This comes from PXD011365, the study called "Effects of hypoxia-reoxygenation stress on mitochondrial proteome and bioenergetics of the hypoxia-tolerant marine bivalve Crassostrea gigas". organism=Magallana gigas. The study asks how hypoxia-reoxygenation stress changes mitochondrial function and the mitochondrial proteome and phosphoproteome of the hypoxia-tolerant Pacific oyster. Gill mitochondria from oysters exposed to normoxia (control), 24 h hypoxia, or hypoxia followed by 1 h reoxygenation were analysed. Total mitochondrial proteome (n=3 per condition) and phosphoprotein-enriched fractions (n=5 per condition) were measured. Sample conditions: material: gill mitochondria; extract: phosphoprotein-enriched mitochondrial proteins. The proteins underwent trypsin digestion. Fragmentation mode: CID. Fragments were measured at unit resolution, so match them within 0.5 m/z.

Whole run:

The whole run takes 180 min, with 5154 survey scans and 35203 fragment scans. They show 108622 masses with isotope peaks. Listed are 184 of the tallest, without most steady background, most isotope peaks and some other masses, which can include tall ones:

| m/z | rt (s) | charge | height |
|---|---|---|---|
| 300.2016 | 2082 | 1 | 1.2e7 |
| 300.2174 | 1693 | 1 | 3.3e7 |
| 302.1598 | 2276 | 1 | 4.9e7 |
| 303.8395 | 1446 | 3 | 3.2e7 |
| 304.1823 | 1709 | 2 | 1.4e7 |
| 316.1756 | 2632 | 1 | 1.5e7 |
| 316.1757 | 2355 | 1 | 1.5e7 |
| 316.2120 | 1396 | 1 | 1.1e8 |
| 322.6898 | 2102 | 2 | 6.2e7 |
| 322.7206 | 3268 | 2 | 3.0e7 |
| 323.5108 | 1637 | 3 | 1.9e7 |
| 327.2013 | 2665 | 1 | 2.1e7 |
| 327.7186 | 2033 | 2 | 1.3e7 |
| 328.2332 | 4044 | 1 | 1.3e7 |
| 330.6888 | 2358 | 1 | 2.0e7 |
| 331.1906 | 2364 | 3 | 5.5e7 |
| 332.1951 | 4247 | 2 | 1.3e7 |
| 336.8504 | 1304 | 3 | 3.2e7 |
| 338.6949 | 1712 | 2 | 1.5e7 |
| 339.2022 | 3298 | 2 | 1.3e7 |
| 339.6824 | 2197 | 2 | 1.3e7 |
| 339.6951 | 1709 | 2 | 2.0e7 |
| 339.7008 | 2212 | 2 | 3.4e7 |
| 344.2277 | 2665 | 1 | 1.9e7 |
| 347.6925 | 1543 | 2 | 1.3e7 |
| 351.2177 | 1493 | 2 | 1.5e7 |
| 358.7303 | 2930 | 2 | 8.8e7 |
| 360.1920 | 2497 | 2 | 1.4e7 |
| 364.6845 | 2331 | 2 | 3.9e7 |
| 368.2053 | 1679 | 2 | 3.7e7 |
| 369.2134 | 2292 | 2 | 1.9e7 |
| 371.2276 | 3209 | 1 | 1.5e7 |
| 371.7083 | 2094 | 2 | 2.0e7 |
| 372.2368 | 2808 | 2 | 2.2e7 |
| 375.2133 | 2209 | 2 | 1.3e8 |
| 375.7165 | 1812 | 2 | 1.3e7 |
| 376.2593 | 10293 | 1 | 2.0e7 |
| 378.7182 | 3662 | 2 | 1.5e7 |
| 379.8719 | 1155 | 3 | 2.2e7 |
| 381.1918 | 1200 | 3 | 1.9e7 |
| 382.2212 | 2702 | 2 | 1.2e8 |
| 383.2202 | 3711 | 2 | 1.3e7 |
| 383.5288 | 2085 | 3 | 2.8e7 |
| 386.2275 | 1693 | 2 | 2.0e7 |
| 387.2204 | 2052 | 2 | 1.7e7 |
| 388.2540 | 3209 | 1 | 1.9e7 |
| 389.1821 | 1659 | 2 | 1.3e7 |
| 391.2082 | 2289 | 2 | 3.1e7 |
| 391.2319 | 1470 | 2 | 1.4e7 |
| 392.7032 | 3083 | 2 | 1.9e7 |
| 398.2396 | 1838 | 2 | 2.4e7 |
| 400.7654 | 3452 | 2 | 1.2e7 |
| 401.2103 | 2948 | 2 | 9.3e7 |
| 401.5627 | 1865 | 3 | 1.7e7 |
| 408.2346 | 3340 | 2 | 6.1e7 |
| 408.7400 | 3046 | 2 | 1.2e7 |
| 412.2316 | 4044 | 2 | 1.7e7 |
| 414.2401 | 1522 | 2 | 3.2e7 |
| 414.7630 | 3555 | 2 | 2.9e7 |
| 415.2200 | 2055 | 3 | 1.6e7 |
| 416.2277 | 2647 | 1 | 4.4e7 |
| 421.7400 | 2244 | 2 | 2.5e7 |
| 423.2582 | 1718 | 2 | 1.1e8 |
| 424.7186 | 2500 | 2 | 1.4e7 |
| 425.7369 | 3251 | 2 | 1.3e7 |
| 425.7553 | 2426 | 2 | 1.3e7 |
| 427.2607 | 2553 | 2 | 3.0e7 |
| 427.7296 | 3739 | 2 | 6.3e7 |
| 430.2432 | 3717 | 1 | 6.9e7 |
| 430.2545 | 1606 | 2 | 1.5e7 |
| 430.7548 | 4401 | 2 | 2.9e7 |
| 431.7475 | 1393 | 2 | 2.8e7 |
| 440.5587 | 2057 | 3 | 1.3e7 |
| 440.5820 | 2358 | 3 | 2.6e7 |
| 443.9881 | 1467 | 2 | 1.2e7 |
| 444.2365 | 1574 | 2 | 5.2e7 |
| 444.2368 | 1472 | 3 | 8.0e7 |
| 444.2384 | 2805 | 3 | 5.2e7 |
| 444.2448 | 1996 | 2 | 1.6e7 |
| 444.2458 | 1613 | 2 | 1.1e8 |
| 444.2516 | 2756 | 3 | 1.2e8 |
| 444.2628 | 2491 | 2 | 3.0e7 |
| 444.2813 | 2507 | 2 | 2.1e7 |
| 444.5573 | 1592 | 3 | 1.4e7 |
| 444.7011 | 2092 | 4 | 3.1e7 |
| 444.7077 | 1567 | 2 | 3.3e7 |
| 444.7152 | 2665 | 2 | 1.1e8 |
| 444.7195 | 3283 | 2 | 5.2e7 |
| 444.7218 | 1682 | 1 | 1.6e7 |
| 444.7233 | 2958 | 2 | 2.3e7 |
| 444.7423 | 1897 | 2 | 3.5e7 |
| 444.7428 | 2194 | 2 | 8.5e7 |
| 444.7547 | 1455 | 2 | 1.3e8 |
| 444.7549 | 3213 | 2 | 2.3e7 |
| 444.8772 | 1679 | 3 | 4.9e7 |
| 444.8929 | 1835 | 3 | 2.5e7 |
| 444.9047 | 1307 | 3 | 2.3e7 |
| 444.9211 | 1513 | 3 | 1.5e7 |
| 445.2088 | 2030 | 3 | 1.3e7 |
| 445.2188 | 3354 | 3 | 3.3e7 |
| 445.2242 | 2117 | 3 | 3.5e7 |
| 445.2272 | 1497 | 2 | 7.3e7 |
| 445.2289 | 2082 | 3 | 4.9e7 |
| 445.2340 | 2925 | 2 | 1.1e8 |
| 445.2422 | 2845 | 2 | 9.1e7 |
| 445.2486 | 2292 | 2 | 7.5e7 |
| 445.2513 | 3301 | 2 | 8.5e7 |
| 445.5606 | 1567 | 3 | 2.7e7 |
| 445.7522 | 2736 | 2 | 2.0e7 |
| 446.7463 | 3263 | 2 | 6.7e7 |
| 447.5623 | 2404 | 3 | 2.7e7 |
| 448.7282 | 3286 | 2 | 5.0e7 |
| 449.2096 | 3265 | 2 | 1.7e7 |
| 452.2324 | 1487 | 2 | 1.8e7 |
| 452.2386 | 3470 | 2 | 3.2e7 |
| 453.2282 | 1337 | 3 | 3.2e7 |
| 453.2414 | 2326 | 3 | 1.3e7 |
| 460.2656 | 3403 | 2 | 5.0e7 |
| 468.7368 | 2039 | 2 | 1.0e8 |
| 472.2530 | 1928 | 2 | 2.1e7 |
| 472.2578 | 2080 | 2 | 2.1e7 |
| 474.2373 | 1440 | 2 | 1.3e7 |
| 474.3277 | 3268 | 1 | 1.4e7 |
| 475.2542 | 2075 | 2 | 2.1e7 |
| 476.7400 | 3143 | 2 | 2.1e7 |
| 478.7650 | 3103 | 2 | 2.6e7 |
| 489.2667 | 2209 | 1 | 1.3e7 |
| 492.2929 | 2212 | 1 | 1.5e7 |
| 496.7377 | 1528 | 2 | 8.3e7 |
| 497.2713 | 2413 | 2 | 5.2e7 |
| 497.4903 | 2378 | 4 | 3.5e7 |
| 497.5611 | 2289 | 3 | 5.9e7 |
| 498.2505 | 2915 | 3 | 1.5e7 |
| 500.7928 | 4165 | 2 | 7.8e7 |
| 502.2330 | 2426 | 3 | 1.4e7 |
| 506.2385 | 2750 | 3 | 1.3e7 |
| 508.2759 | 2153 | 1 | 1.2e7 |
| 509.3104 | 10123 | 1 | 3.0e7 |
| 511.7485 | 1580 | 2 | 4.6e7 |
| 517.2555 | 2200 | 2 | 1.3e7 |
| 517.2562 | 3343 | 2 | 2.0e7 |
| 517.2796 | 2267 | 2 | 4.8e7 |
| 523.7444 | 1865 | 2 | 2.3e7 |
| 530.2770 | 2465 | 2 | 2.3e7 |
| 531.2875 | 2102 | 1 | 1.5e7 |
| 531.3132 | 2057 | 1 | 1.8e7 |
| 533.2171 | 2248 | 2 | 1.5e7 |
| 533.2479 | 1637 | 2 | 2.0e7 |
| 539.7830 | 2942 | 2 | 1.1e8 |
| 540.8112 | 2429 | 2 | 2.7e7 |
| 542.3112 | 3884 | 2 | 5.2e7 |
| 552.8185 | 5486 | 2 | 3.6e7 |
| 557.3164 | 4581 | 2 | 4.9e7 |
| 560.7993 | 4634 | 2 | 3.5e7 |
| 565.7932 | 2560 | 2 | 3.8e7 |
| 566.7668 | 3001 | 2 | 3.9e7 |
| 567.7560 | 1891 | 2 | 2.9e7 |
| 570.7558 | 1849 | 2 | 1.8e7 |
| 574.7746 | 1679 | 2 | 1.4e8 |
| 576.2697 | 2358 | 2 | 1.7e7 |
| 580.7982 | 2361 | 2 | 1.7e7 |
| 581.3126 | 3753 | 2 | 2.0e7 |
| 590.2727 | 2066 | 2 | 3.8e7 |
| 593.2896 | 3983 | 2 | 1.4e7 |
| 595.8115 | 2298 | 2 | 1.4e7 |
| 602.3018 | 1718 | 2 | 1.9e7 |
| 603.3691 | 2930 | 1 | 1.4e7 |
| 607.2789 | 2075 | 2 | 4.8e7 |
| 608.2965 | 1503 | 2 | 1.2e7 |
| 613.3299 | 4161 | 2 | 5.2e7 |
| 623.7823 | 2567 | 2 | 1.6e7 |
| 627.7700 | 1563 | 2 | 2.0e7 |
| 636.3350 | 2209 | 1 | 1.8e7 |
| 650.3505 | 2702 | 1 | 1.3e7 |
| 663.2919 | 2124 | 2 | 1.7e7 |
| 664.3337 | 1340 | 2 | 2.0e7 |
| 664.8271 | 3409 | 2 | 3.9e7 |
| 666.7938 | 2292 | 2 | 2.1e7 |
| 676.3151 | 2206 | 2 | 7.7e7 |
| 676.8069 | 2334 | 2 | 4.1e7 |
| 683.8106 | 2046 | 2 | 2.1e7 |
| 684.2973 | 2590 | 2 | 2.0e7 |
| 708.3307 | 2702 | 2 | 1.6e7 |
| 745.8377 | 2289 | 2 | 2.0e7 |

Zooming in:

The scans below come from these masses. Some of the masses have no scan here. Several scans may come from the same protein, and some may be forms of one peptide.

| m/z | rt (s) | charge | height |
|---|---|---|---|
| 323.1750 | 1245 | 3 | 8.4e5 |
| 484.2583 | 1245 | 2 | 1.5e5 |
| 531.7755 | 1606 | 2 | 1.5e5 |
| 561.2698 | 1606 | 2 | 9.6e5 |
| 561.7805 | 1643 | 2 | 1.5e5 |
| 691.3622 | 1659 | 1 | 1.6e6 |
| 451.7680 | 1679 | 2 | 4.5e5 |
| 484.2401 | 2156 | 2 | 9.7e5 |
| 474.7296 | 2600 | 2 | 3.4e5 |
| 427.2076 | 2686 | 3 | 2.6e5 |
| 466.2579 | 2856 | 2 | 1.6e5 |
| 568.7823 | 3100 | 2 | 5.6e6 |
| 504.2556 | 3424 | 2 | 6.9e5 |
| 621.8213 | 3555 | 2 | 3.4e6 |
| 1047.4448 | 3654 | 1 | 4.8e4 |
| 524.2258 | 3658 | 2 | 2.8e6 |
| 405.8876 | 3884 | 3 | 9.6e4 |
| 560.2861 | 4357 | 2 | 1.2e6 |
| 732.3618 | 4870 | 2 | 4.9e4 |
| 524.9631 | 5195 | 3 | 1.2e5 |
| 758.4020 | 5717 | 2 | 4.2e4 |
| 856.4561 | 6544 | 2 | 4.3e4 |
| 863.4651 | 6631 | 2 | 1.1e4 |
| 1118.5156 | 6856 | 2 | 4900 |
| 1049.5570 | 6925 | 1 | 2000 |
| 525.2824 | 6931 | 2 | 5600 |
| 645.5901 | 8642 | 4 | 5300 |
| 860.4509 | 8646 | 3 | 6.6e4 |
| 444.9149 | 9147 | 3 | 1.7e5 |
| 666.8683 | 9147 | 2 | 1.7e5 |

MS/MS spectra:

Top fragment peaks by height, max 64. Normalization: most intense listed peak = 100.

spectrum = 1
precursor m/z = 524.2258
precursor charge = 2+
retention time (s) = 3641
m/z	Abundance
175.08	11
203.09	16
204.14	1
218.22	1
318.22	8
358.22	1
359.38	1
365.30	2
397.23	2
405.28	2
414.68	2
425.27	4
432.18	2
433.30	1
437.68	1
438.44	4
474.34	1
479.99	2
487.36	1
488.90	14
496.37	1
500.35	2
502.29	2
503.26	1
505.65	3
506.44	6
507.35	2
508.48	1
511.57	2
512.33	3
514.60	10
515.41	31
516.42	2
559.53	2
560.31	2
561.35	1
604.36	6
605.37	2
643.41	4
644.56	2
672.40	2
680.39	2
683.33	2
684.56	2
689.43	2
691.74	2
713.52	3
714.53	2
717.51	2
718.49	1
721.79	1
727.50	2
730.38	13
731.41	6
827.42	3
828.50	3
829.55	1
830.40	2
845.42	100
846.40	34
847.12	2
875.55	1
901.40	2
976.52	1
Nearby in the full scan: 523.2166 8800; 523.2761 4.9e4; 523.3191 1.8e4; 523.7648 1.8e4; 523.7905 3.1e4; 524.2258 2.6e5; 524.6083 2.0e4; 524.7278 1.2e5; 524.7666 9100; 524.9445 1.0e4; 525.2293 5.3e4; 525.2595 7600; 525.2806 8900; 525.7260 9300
Peak annotations:
365.30 y3
643.41 y5
730.38 y6
845.42 y7
488.90 y8++
203.09 b2
318.22 b3
901.40 b8
713.52 y6-NH3
827.42 y7-H2O
828.50 y7-NH3
175.08 a2
515.41 prec-H2O++
644.56 y5 M+1
714.53 y6-NH3 M+1
731.41 y6 M+1
829.55 y7-NH3 M+1
846.40 y7 M+1
Peptide: AMDSDYFAK, very high

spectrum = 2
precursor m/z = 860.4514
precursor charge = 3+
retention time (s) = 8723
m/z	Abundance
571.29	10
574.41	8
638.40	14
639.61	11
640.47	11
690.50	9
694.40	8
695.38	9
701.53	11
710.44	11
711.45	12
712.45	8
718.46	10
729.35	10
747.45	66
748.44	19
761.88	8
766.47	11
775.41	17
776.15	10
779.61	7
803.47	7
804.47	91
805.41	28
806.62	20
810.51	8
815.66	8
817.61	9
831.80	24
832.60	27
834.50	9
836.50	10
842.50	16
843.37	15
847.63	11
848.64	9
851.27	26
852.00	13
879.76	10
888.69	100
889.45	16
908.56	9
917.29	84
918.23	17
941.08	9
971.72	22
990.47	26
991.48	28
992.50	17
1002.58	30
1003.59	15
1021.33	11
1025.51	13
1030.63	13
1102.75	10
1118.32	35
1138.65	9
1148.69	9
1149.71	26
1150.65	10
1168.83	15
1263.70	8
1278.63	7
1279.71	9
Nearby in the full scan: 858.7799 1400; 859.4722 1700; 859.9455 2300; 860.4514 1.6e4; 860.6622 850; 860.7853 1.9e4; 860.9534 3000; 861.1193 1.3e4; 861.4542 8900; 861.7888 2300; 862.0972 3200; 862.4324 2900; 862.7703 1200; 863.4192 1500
Peak annotations:
747.45 y7
804.47 y8
1030.63 y10
971.72 y18++
1021.33 y19++
1102.75 y20++
638.40 b5
775.41 b13++
888.69 b15++
917.29 b16++
1118.32 b20++
1168.83 b21++
748.44 y7 M+1
805.41 y8 M+1
Peptide: EFVYVSQDPKDQLLLGPAYATPK, very high

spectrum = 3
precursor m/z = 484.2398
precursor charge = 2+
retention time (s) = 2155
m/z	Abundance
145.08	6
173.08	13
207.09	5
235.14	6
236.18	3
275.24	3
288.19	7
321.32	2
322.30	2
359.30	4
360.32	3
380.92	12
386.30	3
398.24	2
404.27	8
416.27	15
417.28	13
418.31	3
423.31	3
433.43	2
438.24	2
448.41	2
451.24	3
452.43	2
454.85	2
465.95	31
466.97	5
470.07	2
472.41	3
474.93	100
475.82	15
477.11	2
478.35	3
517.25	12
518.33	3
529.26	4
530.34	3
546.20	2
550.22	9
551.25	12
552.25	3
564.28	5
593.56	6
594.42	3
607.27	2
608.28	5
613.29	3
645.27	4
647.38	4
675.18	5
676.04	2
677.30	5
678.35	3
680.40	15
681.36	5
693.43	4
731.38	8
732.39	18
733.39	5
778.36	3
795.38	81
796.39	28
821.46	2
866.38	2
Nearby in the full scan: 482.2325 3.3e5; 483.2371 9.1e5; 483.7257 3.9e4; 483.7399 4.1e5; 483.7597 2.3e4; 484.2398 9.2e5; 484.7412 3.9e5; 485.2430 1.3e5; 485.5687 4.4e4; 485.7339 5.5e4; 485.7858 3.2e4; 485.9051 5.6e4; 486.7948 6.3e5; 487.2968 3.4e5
Peak annotations:
275.24 y2
404.27 y3
517.25 y4
680.40 y5
795.38 y6
398.24 y6++
866.38 y7
173.08 b2
288.19 b3
451.24 b4
564.28 b5
693.43 b6
821.46 b7
386.30 y3-H2O
778.36 y6-NH3
546.20 b5-H2O
145.08 a2
474.93 prec-H2O++
518.33 y4 M+1
681.36 y5 M+1
796.39 y6 M+1
Peptide: TADYLEQK, very high

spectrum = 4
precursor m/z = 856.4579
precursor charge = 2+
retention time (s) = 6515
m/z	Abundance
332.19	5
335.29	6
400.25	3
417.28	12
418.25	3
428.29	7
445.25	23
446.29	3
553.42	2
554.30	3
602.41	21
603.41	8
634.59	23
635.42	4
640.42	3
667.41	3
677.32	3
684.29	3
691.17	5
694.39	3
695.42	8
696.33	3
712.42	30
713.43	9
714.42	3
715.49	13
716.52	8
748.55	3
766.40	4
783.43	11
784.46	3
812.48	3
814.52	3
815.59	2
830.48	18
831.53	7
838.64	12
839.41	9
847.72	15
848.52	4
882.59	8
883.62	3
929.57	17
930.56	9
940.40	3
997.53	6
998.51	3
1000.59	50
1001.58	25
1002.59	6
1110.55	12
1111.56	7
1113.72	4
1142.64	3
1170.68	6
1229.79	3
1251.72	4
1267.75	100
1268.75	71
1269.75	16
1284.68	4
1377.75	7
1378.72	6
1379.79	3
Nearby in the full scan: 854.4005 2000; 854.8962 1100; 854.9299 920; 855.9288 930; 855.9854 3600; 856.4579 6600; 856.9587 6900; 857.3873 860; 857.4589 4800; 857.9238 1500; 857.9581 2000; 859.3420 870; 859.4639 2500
Peak annotations:
335.29 y3
602.41 y6
715.49 y7
830.48 y8
929.57 y9
1000.59 y10
1113.72 y11
1170.68 y12
1267.75 y13
634.59 y13++
332.19 b3
445.25 b4
712.42 b7
783.43 b8
882.59 b9
997.53 b10
1110.55 b11
1377.75 b14
812.48 y8-H2O
428.29 b4-NH3
694.39 b7-H2O
695.42 b7-NH3
766.40 b8-NH3
684.29 a7
417.28 a4 or y4-NH3
847.72 prec-H2O++
446.29 b4 M+1
603.41 y6 M+1
696.33 b7-NH3 M+1
713.43 b7 M+1
784.46 b8 M+1
831.53 y8 M+1
883.62 b9 M+1
930.56 y9 M+1
998.51 b10 M+1
1001.58 y10 M+1
1111.56 b11 M+1
1268.75 y13 M+1
1378.72 b14 M+1
Peptide: GC[Carbamidomethyl]NLPGIAVDLPAVSTK, very high

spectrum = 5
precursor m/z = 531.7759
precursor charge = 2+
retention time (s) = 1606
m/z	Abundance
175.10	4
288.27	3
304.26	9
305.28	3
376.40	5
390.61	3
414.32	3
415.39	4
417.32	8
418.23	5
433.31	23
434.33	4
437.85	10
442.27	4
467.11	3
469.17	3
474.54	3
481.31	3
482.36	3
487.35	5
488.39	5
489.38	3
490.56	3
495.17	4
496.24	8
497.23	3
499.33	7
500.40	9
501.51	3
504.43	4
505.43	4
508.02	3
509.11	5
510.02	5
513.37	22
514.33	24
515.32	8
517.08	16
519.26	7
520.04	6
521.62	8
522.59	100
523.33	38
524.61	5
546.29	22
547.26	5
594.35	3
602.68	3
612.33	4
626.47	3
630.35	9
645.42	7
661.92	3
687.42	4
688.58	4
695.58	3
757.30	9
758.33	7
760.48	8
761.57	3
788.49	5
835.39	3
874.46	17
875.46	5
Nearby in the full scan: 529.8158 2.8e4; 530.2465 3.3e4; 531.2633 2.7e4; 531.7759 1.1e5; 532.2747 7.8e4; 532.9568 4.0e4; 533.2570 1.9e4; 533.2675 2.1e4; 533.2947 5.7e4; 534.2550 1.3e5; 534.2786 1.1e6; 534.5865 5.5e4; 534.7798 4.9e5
Peak annotations:
433.31 y4
546.29 y5
645.42 y6
760.48 y7
874.46 y8
437.85 y8++
418.23 b4
630.35 b6
687.42 b7
788.49 b8
499.33 b5-H2O
612.33 b6-H2O
522.59 prec-H2O++
434.33 y4 M+1
547.26 y5 M+1
761.57 y7 M+1
875.46 y8 M+1
Peptide: STNDVLGTQK, very high

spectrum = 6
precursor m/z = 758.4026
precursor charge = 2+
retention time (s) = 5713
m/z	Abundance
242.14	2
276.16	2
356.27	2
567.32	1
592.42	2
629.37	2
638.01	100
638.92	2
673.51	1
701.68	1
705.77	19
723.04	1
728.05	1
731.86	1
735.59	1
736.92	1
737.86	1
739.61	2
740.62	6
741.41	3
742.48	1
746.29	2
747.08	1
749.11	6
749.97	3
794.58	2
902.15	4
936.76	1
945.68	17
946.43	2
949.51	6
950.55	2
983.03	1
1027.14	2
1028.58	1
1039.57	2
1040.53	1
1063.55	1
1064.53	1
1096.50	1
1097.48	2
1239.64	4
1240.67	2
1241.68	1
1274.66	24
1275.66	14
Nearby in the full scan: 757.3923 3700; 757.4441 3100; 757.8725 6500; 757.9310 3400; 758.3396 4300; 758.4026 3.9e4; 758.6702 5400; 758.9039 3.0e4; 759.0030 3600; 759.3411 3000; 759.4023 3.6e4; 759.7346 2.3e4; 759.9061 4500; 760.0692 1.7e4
Peak annotations:
949.51 y8
1274.66 y11
638.01 y11++
1239.64 b11-NH3
950.55 y8 M+1
1240.67 b11-NH3 M+1
1275.66 y11 M+1
Peptide: IQPNNPNFMLSLK, high

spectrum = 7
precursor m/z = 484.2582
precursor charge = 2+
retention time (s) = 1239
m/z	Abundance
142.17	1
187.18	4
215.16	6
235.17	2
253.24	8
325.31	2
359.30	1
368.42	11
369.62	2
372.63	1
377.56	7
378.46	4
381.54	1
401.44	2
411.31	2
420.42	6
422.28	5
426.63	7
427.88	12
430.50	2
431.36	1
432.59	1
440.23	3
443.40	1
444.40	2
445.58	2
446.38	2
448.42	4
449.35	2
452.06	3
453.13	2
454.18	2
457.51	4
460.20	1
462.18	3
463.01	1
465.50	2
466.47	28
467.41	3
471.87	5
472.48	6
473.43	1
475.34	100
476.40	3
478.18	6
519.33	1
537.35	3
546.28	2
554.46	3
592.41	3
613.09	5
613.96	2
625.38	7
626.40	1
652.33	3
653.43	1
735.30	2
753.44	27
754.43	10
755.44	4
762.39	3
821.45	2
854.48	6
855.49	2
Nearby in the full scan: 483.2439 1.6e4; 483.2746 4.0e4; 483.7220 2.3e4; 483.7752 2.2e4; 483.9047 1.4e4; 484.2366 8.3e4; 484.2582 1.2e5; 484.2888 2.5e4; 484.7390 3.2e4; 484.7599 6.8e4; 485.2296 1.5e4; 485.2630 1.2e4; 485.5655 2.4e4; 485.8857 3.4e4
Peak annotations:
422.28 y3
537.35 y4
652.33 y5
753.44 y6
854.48 y7
427.88 y7++
215.16 b2
546.28 b5
821.45 b7
368.42 y6-H2O++
187.18 a2
475.34 prec-H2O++
653.43 y5 M+1
754.43 y6 M+1
855.49 y7 M+1
Peptide: ITTDDKFK, very high

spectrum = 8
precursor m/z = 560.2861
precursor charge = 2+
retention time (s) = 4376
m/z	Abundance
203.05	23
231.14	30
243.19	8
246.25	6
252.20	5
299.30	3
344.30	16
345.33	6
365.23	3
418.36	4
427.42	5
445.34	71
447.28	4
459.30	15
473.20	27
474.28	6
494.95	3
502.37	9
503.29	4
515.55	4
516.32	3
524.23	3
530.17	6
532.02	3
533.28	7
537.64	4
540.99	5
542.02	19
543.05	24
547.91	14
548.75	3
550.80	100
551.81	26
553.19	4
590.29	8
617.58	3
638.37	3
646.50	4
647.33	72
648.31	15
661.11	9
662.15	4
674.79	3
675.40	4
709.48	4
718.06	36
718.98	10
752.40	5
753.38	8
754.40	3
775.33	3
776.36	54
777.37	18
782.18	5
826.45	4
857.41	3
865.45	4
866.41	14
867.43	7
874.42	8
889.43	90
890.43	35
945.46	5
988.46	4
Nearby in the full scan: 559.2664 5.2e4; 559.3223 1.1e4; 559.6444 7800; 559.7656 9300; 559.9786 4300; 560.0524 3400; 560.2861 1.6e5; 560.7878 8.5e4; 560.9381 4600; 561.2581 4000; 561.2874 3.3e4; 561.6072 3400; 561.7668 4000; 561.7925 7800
Peak annotations:
246.25 y2
459.30 y4
590.29 y5
647.33 y6
776.36 y7
889.43 y8
445.34 y8++
988.46 y9
231.14 b2
344.30 b3
473.20 b4
530.17 b5
775.33 b7
874.42 b8
945.46 b9
857.41 b8-NH3
203.05 a2
550.80 prec-H2O++
474.28 b4 M+1
648.31 y6 M+1
777.37 y7 M+1
890.43 y8 M+1
Peptide: MVIEGMNVAR, very high

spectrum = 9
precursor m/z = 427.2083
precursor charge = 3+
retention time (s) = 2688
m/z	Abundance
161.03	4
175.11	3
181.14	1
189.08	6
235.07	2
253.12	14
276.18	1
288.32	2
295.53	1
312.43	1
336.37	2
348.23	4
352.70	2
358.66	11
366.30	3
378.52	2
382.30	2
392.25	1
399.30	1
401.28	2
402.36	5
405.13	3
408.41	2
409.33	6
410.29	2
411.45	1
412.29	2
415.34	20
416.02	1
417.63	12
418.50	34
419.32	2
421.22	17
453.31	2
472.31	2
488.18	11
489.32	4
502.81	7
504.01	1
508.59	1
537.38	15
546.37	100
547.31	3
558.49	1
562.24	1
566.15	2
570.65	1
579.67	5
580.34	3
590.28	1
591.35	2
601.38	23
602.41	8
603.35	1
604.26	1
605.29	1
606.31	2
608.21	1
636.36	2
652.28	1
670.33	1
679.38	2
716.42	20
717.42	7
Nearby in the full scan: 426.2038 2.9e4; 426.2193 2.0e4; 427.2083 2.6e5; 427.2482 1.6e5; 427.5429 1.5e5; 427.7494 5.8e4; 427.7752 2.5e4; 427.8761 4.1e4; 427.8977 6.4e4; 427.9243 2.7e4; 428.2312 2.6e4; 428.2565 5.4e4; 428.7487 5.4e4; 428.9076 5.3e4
Peak annotations:
175.11 y1
288.32 y2
253.12 y4++
502.81 y8++
546.37 y9++
189.08 b2
537.38 y9-H2O++
358.66 y9-H2O+++
161.03 a2
488.18 b9-H2O++ or b9-NH3++
Peptide: GMSYLHSSEIR, very high

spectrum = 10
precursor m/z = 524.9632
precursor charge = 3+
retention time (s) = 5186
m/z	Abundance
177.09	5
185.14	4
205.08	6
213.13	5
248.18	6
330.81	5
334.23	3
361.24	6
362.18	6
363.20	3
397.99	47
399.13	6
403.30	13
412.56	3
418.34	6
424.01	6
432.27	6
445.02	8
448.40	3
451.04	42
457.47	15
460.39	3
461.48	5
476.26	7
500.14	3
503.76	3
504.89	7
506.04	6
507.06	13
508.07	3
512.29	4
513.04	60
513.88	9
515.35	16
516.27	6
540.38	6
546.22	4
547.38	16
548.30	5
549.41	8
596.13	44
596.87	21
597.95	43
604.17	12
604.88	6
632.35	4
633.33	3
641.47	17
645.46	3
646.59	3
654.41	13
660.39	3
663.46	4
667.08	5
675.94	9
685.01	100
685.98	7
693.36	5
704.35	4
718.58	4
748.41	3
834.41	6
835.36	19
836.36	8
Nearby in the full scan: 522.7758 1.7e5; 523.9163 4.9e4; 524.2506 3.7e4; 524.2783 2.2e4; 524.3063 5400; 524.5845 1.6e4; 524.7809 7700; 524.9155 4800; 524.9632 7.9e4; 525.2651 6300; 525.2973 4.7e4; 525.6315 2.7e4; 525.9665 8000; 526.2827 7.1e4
Peak annotations:
248.18 y2
547.38 y5
660.39 y6
597.95 y11++
641.47 y12++
685.01 y13++
205.08 b2
632.35 b6
457.47 b9++
675.94 y13-H2O++
596.87 b12-H2O++
654.41 b13-H2O++
177.09 a2
548.30 y5 M+1
Peptide: GFSSPRPLAIALDTK, very high

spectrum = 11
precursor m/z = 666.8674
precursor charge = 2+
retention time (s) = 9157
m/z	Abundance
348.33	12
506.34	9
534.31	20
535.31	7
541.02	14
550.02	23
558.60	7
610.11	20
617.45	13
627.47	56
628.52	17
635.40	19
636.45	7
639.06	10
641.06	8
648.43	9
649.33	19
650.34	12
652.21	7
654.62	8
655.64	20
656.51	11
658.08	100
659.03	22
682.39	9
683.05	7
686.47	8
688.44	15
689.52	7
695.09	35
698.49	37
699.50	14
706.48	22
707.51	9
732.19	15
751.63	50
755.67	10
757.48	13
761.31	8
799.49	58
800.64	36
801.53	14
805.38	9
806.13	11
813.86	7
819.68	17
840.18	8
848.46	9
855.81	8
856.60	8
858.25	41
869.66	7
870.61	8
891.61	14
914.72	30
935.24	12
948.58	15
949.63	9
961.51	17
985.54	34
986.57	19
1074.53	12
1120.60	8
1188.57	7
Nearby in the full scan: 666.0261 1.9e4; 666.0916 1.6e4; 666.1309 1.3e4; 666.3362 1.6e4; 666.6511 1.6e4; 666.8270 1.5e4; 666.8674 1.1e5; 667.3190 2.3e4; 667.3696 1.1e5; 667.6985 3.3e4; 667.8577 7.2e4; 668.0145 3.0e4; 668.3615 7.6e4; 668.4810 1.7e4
Peak annotations:
627.47 y5
698.49 y6
799.49 y7
985.54 y8
550.02 y9++
348.33 b3
534.31 b4
635.40 b5
706.48 b6
617.45 b5-H2O
688.44 b6-H2O
506.34 a4
658.08 prec-H2O++
535.31 b4 M+1
628.52 y5 M+1
636.45 b5 M+1
689.52 b6-H2O M+1
699.50 y6 M+1
707.51 b6 M+1
800.64 y7 M+1
986.57 y8 M+1
Peptide: SFLWTAPELLR, very high

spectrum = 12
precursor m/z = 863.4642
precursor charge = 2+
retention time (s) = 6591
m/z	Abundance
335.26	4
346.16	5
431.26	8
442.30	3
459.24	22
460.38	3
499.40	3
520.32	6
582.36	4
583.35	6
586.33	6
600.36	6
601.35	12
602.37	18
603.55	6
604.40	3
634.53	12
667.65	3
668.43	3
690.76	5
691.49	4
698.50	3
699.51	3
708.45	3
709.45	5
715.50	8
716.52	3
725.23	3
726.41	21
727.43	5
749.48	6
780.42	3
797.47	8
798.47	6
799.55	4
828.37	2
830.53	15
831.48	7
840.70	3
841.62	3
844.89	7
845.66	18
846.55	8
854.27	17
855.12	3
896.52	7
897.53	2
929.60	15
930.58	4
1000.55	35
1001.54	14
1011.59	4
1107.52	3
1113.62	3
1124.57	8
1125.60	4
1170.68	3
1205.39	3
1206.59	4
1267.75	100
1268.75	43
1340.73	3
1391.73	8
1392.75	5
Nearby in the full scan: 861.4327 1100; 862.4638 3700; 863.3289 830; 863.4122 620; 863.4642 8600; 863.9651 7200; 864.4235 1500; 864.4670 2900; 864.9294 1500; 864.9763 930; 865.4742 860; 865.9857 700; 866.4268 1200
Compared with scan 4, this peptide measures about 14.01 Da heavier. The peaks in common include that scan's y7, y8, y9, y10, y11, y12, y13 and y13++. Moved by the same mass: that scan's b3 to 346.16, b4 to 459.24, b7 to 726.41, b8 to 797.47, b9 to 896.52.
Peak annotations:
335.26 y3
602.37 y6
715.50 y7
830.53 y8
929.60 y9
1000.55 y10
1113.62 y11
1170.68 y12
1267.75 y13
634.53 y13++
346.16 b3
459.24 b4
726.41 b7
797.47 b8
896.52 b9
1011.59 b10
1124.57 b11
1391.73 b14
442.30 b4-NH3
708.45 b7-H2O
709.45 b7-NH3
780.42 b8-NH3
1107.52 b11-NH3
431.26 a4
854.27 prec-H2O++
460.38 b4 M+1
603.55 y6 M+1
716.52 y7 M+1
727.43 b7 M+1
831.48 y8 M+1
897.53 b9 M+1
930.58 y9 M+1
1001.54 y10 M+1
1125.60 b11 M+1
1268.75 y13 M+1
1392.75 b14 M+1
Peptide: GC[Propionamide]NLPGIAVDLPAVSTK, moderate

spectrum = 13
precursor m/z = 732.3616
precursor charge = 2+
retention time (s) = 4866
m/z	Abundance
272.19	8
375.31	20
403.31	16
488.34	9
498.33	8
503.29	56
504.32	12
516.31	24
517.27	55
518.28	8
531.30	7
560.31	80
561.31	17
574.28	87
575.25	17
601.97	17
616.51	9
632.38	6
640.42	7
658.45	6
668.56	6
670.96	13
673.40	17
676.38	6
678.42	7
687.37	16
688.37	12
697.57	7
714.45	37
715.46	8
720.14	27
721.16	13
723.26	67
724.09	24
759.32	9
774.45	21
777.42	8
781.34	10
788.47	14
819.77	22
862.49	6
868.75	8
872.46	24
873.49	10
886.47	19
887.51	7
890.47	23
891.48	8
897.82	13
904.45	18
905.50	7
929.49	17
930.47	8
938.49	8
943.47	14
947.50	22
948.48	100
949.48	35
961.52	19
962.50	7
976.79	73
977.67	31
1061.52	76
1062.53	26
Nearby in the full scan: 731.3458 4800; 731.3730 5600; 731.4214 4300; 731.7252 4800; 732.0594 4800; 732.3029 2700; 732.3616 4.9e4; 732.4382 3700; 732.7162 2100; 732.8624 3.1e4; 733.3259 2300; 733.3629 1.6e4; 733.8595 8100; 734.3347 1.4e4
Peak annotations:
517.27 y4
574.28 y5
687.37 y6
788.47 y7
948.48 y8
1061.52 y9
531.30 y9++
616.51 y11++
403.31 b4
516.31 b5
676.38 b6
777.42 b7
890.47 b8
947.50 b9
272.19 b3-H2O
498.33 b5-H2O
759.32 b7-H2O
872.46 b8-H2O
929.49 b9-H2O
375.31 a4
488.34 a5
862.49 a8
723.26 prec-H2O++
518.28 y4 M+1
575.25 y5 M+1
873.49 b8-H2O M+1
891.48 b8 M+1
949.48 y8 M+1
1062.53 y9 M+1
Peptide: MTGIIC[Carbamidomethyl]TIGPAC[Propionamide]R, moderate

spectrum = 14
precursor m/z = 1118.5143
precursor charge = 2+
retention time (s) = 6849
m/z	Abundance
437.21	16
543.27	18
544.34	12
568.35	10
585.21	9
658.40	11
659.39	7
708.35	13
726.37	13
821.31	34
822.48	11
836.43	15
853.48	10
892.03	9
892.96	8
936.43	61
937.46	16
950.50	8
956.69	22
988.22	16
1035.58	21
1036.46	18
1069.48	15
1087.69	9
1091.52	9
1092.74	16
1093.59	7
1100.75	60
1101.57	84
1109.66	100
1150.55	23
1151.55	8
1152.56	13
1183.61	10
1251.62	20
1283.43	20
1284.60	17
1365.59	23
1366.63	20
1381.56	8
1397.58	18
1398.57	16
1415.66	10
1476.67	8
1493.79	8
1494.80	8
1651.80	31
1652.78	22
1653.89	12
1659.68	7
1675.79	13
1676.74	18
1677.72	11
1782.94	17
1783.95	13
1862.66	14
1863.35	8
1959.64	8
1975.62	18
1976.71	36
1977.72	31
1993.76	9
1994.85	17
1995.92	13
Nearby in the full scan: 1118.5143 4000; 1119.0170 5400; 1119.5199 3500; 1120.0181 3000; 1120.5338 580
Peak annotations:
543.27 y4
658.40 y5
821.31 y6
936.43 y7
1035.58 y8
1150.55 y9
1251.62 y10
1365.59 y11
1493.79 y12
1651.80 y14
1782.94 y15
892.03 y15++
956.69 y16++
585.21 b5
1415.66 b13
1476.67 y12-NH3
437.21 b4-NH3
568.35 b5-NH3
726.37 b7-NH3
853.48 b8-H2O
1069.48 b10-NH3
1183.61 b11-H2O
1397.58 b13-H2O
1675.79 b15-H2O
1676.74 b15-NH3
1109.66 prec-H2O++
822.48 y6 M+1
937.46 y7 M+1
1036.46 y8 M+1
1151.55 y9 M+1
1366.63 y11 M+1
1494.80 y12 M+1
1652.78 y14 M+1
1677.72 b15-NH3 M+1
1783.95 y15 M+1
Peptide: QPVEMGTQNTDVDYDWIPK, very high

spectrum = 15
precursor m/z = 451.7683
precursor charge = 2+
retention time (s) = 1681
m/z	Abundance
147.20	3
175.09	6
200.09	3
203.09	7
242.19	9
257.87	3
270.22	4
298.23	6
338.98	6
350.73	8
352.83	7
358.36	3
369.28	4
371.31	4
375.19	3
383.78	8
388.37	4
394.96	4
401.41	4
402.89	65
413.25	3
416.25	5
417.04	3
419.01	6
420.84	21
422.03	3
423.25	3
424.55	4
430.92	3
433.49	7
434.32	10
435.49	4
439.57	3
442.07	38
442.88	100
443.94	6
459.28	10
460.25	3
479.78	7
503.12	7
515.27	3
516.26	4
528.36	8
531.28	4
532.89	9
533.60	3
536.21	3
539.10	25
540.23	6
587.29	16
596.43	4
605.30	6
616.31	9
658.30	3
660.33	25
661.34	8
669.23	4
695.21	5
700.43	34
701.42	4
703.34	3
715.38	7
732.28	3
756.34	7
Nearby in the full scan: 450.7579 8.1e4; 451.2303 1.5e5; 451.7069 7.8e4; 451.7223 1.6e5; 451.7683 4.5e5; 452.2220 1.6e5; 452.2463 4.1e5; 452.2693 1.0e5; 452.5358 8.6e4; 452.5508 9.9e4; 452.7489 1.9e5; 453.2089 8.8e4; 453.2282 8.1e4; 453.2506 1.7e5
Peak annotations:
147.20 y1
388.37 y3
459.28 y4
587.29 y5
700.43 y6
350.73 y6++
203.09 b2
515.27 b5
756.34 b7
242.19 y2-H2O
298.23 b3-H2O
175.09 a2
442.88 prec-H2O++
460.25 y4 M+1
701.42 y6 M+1
Peptide: TTLQAQIK, very high

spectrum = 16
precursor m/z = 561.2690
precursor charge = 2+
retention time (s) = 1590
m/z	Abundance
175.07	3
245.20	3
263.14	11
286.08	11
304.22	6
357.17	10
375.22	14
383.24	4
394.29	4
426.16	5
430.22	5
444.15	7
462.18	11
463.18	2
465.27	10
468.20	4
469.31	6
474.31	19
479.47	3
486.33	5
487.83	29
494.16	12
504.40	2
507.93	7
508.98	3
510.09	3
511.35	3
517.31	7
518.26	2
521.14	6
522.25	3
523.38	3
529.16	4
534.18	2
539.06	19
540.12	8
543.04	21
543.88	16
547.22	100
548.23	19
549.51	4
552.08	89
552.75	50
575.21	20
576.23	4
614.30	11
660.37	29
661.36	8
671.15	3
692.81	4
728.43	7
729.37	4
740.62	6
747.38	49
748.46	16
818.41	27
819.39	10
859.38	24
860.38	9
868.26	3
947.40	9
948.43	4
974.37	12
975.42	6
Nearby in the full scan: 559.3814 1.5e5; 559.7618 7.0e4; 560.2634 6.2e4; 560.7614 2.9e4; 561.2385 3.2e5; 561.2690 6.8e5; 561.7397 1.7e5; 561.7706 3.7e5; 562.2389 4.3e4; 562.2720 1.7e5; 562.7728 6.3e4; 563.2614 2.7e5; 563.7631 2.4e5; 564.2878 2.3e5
Peak annotations:
547.22 y5
660.37 y6
747.38 y7
818.41 y8
947.40 y9
474.31 y9++
175.07 b2
304.22 b3
375.22 b4
462.18 b5
575.21 b6
975.42 b10
529.16 y5-H2O
465.27 y9-H2O++
286.08 b3-H2O
357.17 b4-H2O
444.15 b5-H2O
552.08 prec-H2O++
463.18 b5 M+1
548.23 y5 M+1
576.23 b6 M+1
661.36 y6 M+1
748.46 y7 M+1
819.39 y8 M+1
948.43 y9 M+1
Peptide: SSEASLPDSTK, very high

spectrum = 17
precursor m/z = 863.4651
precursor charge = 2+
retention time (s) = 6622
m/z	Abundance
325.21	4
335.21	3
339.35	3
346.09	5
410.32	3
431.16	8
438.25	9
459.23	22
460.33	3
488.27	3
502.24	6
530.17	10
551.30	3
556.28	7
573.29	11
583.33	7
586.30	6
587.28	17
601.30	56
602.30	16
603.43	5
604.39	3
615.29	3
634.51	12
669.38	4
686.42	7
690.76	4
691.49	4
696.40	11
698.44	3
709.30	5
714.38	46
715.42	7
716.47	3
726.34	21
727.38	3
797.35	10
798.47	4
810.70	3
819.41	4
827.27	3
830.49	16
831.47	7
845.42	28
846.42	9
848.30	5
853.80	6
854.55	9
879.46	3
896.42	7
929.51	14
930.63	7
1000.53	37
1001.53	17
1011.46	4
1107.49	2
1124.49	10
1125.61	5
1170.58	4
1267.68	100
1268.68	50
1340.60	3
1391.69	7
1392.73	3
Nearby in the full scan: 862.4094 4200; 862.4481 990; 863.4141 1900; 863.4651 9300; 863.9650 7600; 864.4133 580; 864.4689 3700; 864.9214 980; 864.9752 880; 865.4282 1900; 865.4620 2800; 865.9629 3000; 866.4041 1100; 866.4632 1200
Against scan 4, the neutral mass is about 14.01 Da heavier. Shared peaks include that scan's y6, y7, y8, y9, y10, y12, y13 and y13++. Shifted by that mass: scan 4's b3 to 346.09, b4 to 459.23, b7 to 726.34, b8 to 797.35, b9 to 896.42.
Peak annotations:
335.21 y3
602.30 y6
715.42 y7
830.49 y8
929.51 y9
1000.53 y10
1170.58 y12
1267.68 y13
634.51 y13++
346.09 b3
459.23 b4
556.28 b5
726.34 b7
797.35 b8
896.42 b9
1011.46 b10
1124.49 b11
1391.69 b14
488.27 y5-NH3
709.30 b7-NH3
879.46 b9-NH3
1107.49 b11-NH3
431.16 a4
854.55 prec-H2O++
460.33 b4 M+1
603.43 y6 M+1
716.47 y7 M+1
727.38 b7 M+1
798.47 b8 M+1
831.47 y8 M+1
930.63 y9 M+1
1001.53 y10 M+1
1125.61 b11 M+1
1268.68 y13 M+1
1392.73 b14 M+1
Peptide: GC[Propionamide]NLPGIAVDLPAVSTK, moderate

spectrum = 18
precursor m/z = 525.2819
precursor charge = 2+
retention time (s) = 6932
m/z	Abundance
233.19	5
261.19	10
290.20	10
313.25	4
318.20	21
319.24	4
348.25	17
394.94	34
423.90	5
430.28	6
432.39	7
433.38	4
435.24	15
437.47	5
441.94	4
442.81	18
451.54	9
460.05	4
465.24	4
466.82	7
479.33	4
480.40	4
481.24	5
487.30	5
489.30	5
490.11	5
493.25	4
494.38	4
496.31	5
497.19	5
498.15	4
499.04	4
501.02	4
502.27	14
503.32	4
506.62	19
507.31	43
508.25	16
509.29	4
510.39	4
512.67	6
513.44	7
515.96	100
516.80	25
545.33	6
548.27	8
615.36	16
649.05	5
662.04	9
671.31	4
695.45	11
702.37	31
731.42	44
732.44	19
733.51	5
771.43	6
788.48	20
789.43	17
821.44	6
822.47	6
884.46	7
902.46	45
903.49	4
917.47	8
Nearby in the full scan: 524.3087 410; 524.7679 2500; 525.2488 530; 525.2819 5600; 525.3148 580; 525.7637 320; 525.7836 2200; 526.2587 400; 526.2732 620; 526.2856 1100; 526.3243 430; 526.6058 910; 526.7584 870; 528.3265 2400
Peak annotations:
261.19 y2
348.25 y3
435.24 y4
548.27 y5
695.45 y6
502.27 b4
615.36 b5
702.37 b6
789.43 b7
902.46 b8
771.43 b7-H2O
884.46 b8-H2O
515.96 prec-H2O++
503.32 b4 M+1
Peptide: QLLM[Oxidation]LSSLE, very high

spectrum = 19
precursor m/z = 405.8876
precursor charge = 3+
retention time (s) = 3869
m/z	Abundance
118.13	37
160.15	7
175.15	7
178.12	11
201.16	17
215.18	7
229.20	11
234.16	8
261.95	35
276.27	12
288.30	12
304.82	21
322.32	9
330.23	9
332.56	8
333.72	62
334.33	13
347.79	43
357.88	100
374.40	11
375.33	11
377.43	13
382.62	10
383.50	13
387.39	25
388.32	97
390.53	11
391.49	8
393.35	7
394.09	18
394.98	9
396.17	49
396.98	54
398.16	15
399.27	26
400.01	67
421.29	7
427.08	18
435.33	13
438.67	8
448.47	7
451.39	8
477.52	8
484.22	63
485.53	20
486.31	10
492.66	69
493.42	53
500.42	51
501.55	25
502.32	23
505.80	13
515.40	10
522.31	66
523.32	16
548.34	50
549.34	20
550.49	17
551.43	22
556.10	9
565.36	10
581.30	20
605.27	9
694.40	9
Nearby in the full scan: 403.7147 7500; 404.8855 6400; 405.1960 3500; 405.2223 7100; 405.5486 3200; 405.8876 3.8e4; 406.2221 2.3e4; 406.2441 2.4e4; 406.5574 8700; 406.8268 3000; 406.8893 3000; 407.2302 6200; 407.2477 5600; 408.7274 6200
Peak annotations: nothing assigned
Peptide: unknown

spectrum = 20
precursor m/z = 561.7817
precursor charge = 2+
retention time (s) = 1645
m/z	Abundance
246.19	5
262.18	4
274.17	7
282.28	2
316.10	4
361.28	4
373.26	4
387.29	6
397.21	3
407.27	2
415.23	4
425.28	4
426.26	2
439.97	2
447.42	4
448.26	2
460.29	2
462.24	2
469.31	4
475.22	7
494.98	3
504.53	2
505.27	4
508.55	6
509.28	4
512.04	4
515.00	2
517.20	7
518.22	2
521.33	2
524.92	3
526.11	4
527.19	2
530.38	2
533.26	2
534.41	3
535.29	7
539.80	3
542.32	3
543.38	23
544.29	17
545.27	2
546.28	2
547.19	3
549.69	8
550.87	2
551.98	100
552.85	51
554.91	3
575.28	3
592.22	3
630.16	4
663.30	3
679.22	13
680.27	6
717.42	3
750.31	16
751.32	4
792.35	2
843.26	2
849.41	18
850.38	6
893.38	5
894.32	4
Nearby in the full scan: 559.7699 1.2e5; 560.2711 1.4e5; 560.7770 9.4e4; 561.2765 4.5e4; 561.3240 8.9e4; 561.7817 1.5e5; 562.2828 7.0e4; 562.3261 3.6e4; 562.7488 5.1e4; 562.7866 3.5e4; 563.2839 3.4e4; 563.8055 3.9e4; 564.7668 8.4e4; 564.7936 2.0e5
Peak annotations:
361.28 y3
448.26 y4
535.29 y5
663.30 y6
750.31 y7
373.26 b3
460.29 b4
246.19 a2
849.41 b8 or y8
751.32 y7 M+1
Peptide: LC[Carbamidomethyl]VSQSSSVR, very high

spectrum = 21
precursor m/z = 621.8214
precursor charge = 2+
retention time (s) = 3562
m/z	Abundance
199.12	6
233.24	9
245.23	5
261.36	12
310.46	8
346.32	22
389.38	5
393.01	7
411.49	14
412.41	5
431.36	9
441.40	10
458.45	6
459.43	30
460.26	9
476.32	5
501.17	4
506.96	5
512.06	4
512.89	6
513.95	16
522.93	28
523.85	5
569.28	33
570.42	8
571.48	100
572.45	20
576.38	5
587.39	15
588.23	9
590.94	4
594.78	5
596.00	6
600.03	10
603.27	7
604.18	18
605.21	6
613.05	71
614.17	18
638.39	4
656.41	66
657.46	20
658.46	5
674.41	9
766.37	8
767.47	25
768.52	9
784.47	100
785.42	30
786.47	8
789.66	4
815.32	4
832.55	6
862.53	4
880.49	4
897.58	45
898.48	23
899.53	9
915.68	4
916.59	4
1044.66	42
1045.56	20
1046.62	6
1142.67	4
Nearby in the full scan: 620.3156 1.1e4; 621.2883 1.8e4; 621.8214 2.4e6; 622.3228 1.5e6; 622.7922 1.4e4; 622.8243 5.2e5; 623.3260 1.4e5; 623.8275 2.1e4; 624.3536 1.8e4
Peak annotations:
310.46 y2
411.49 y3
569.28 y5
656.41 y6
784.47 y7
393.01 y7++
897.58 y8
1044.66 y9
522.93 y9++
571.48 y10++
199.12 b2
346.32 b3
459.43 b4
587.39 b5
674.41 b6
832.55 b8
638.39 y6-H2O
767.47 y7-NH3
880.49 y8-NH3
513.95 y9-H2O++
441.40 b4-H2O
915.68 b9-H2O
916.59 b9-NH3
431.36 a4
613.05 prec-H2O++
412.41 y3 M+1
460.26 b4 M+1
768.52 y7-NH3 M+1
785.42 y7 M+1
898.48 y8 M+1
1045.56 y9 M+1
Peptide: TPFLQSGTTYK, very high

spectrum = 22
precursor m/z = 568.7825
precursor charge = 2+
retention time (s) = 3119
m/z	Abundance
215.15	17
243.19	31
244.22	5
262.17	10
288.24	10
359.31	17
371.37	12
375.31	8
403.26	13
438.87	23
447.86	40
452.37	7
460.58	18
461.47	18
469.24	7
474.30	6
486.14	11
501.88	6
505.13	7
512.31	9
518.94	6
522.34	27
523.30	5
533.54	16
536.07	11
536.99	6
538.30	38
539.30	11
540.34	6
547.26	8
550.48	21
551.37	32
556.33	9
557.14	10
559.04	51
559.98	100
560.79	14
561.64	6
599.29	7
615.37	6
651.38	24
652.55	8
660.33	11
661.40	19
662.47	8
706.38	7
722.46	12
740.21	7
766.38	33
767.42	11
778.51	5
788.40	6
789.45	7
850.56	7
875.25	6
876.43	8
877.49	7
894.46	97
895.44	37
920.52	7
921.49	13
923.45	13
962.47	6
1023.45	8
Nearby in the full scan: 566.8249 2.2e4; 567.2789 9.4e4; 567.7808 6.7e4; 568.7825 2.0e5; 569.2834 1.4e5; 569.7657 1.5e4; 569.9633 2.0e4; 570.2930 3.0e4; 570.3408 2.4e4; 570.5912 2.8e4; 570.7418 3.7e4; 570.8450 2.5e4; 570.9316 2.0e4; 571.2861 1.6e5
Peak annotations:
288.24 y2
359.31 y3
522.34 y4
651.38 y5
766.38 y6
894.46 y7
447.86 y7++
1023.45 y8
512.31 y8++
243.19 b2
371.37 b3
486.14 b4
615.37 b5
962.47 b8
876.43 y7-H2O
438.87 y7-H2O++
469.24 b4-NH3
215.15 a2
559.98 prec-H2O++
523.30 y4 M+1
652.55 y5 M+1
767.42 y6 M+1
895.44 y7 M+1
Peptide: IEQDEYALR, very high

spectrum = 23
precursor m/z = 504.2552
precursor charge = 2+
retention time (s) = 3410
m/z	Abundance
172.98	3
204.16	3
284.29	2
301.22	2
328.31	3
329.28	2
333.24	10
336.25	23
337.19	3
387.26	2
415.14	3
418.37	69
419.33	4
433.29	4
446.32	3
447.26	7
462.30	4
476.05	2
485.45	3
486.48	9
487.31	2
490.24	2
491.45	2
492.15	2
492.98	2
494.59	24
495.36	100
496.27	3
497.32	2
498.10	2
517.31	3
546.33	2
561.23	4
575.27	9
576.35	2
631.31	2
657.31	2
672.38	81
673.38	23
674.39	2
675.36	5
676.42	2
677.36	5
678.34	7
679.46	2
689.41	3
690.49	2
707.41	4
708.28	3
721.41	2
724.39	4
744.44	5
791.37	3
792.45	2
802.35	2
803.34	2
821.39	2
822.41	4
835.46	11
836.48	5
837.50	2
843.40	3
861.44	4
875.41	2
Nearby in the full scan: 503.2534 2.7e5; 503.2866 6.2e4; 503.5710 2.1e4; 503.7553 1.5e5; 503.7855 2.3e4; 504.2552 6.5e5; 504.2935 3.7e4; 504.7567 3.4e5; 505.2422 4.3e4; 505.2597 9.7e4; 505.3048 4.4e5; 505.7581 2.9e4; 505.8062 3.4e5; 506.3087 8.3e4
Peak annotations:
333.24 y3
462.30 y4
575.27 y5
672.38 y6
835.46 y7
418.37 y7++
336.25 b3
433.29 b4
546.33 b5
675.36 b6
861.44 b8
415.14 b4-H2O
657.31 b6-H2O
744.44 b7-H2O
843.40 b8-H2O
495.36 prec-H2O++
576.35 y5 M+1
673.38 y6 M+1
676.42 b6 M+1
836.48 y7 M+1
Peptide: GDYPLESVK, very high

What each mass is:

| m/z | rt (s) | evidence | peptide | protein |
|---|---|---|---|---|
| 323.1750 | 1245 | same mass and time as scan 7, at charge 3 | ITTDDKFK | Pyruvate kinase (A0A8W8NSF6) |
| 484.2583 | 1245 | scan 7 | ITTDDKFK | Pyruvate kinase (A0A8W8NSF6) |
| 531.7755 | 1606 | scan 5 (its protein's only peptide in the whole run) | STNDVLGTQK | Lipocalin/cytosolic fatty-acid binding domain-containing protein (A0A8W8MMV2) (rests on one peptide) |
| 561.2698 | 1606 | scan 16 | SSEASLPDSTK | Pyruvate kinase (A0A8W8NSF6) |
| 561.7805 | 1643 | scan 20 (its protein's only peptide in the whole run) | LC[Carbamidomethyl]VSQSSSVR | Uncharacterized protein (A0A8W8LVS8) (rests on one peptide) |
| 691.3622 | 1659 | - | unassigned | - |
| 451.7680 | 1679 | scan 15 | TTLQAQIK | Leucine-rich repeat-containing protein 16A (K1QCS7) |
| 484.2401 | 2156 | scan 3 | TADYLEQK | Guanylate cyclase (K1QPS4) |
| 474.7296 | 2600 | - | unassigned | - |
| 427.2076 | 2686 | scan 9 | GMSYLHSSEIR | Guanylate cyclase (K1QPS4) |
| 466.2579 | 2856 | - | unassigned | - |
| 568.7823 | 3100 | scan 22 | IEQDEYALR | acetyl-CoA C-acyltransferase (A0A8W8KQB7) |
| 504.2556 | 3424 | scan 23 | GDYPLESVK | Pyruvate kinase (A0A8W8NSF6) |
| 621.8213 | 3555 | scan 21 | TPFLQSGTTYK | acetyl-CoA C-acyltransferase (A0A8W8KQB7) |
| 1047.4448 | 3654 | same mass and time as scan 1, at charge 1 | AMDSDYFAK | acetyl-CoA C-acyltransferase (A0A8W8KQB7) |
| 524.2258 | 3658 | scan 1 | AMDSDYFAK | acetyl-CoA C-acyltransferase (A0A8W8KQB7) |
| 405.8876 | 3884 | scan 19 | unassigned | - |
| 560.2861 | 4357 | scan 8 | MVIEGMNVAR | Pyruvate kinase (A0A8W8NSF6) |
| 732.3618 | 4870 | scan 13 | MTGIIC[Carbamidomethyl]TIGPAC[Propionamide]R (uncertain) | Pyruvate kinase (A0A8W8NSF6), if the peptide is right |
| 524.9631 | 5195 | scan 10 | GFSSPRPLAIALDTK | Pyruvate kinase (A0A8W8NSF6) |
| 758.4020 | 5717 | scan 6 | IQPNNPNFMLSLK | AP complex subunit beta (A0A8W8MUL7) |
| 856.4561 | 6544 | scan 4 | GC[Carbamidomethyl]NLPGIAVDLPAVSTK | Pyruvate kinase (A0A8W8NSF6) |
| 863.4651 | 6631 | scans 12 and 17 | GC[Propionamide]NLPGIAVDLPAVSTK (uncertain) | Pyruvate kinase (A0A8W8NSF6), if the peptide is right |
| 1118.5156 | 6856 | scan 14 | QPVEMGTQNTDVDYDWIPK | Translocon-associated protein subunit alpha (A0A8W8JT40) |
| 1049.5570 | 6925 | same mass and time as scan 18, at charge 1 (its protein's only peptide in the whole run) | QLLM[Oxidation]LSSLE | AP complex subunit sigma (K1RG10) (rests on one peptide) |
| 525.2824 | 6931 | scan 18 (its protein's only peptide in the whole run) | QLLM[Oxidation]LSSLE | AP complex subunit sigma (K1RG10) (rests on one peptide) |
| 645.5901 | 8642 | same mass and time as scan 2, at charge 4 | EFVYVSQDPKDQLLLGPAYATPK | acetyl-CoA C-acyltransferase (A0A8W8KQB7) |
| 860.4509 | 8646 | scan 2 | EFVYVSQDPKDQLLLGPAYATPK | acetyl-CoA C-acyltransferase (A0A8W8KQB7) |
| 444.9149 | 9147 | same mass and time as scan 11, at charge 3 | SFLWTAPELLR | Guanylate cyclase (K1QPS4) |
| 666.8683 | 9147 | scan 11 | SFLWTAPELLR | Guanylate cyclase (K1QPS4) |

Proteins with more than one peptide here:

- Scans 1, 2, 21 and 22: 4 peptides of acetyl-CoA C-acyltransferase (A0A8W8KQB7, Magallana gigas). These scans cover residues 53-63, 231-239, 332-354 and 385-393 of its 468 residues.
- Scans 3, 9 and 11: 3 peptides of Guanylate cyclase (CGI_10024000, K1QPS4, Magallana gigas). These scans cover residues 620-630, 675-685 and 814-821 of its 1060 residues.
- Scans 4, 7, 8, 10, 16 and 23: 6 peptides of Pyruvate kinase (A0A8W8NSF6, Magallana gigas). These scans cover residues 219-228, 252-266, 293-300, 359-375, 519-527 and 713-723 of its 732 residues. Scans 12, 13 and 17 may belong here too.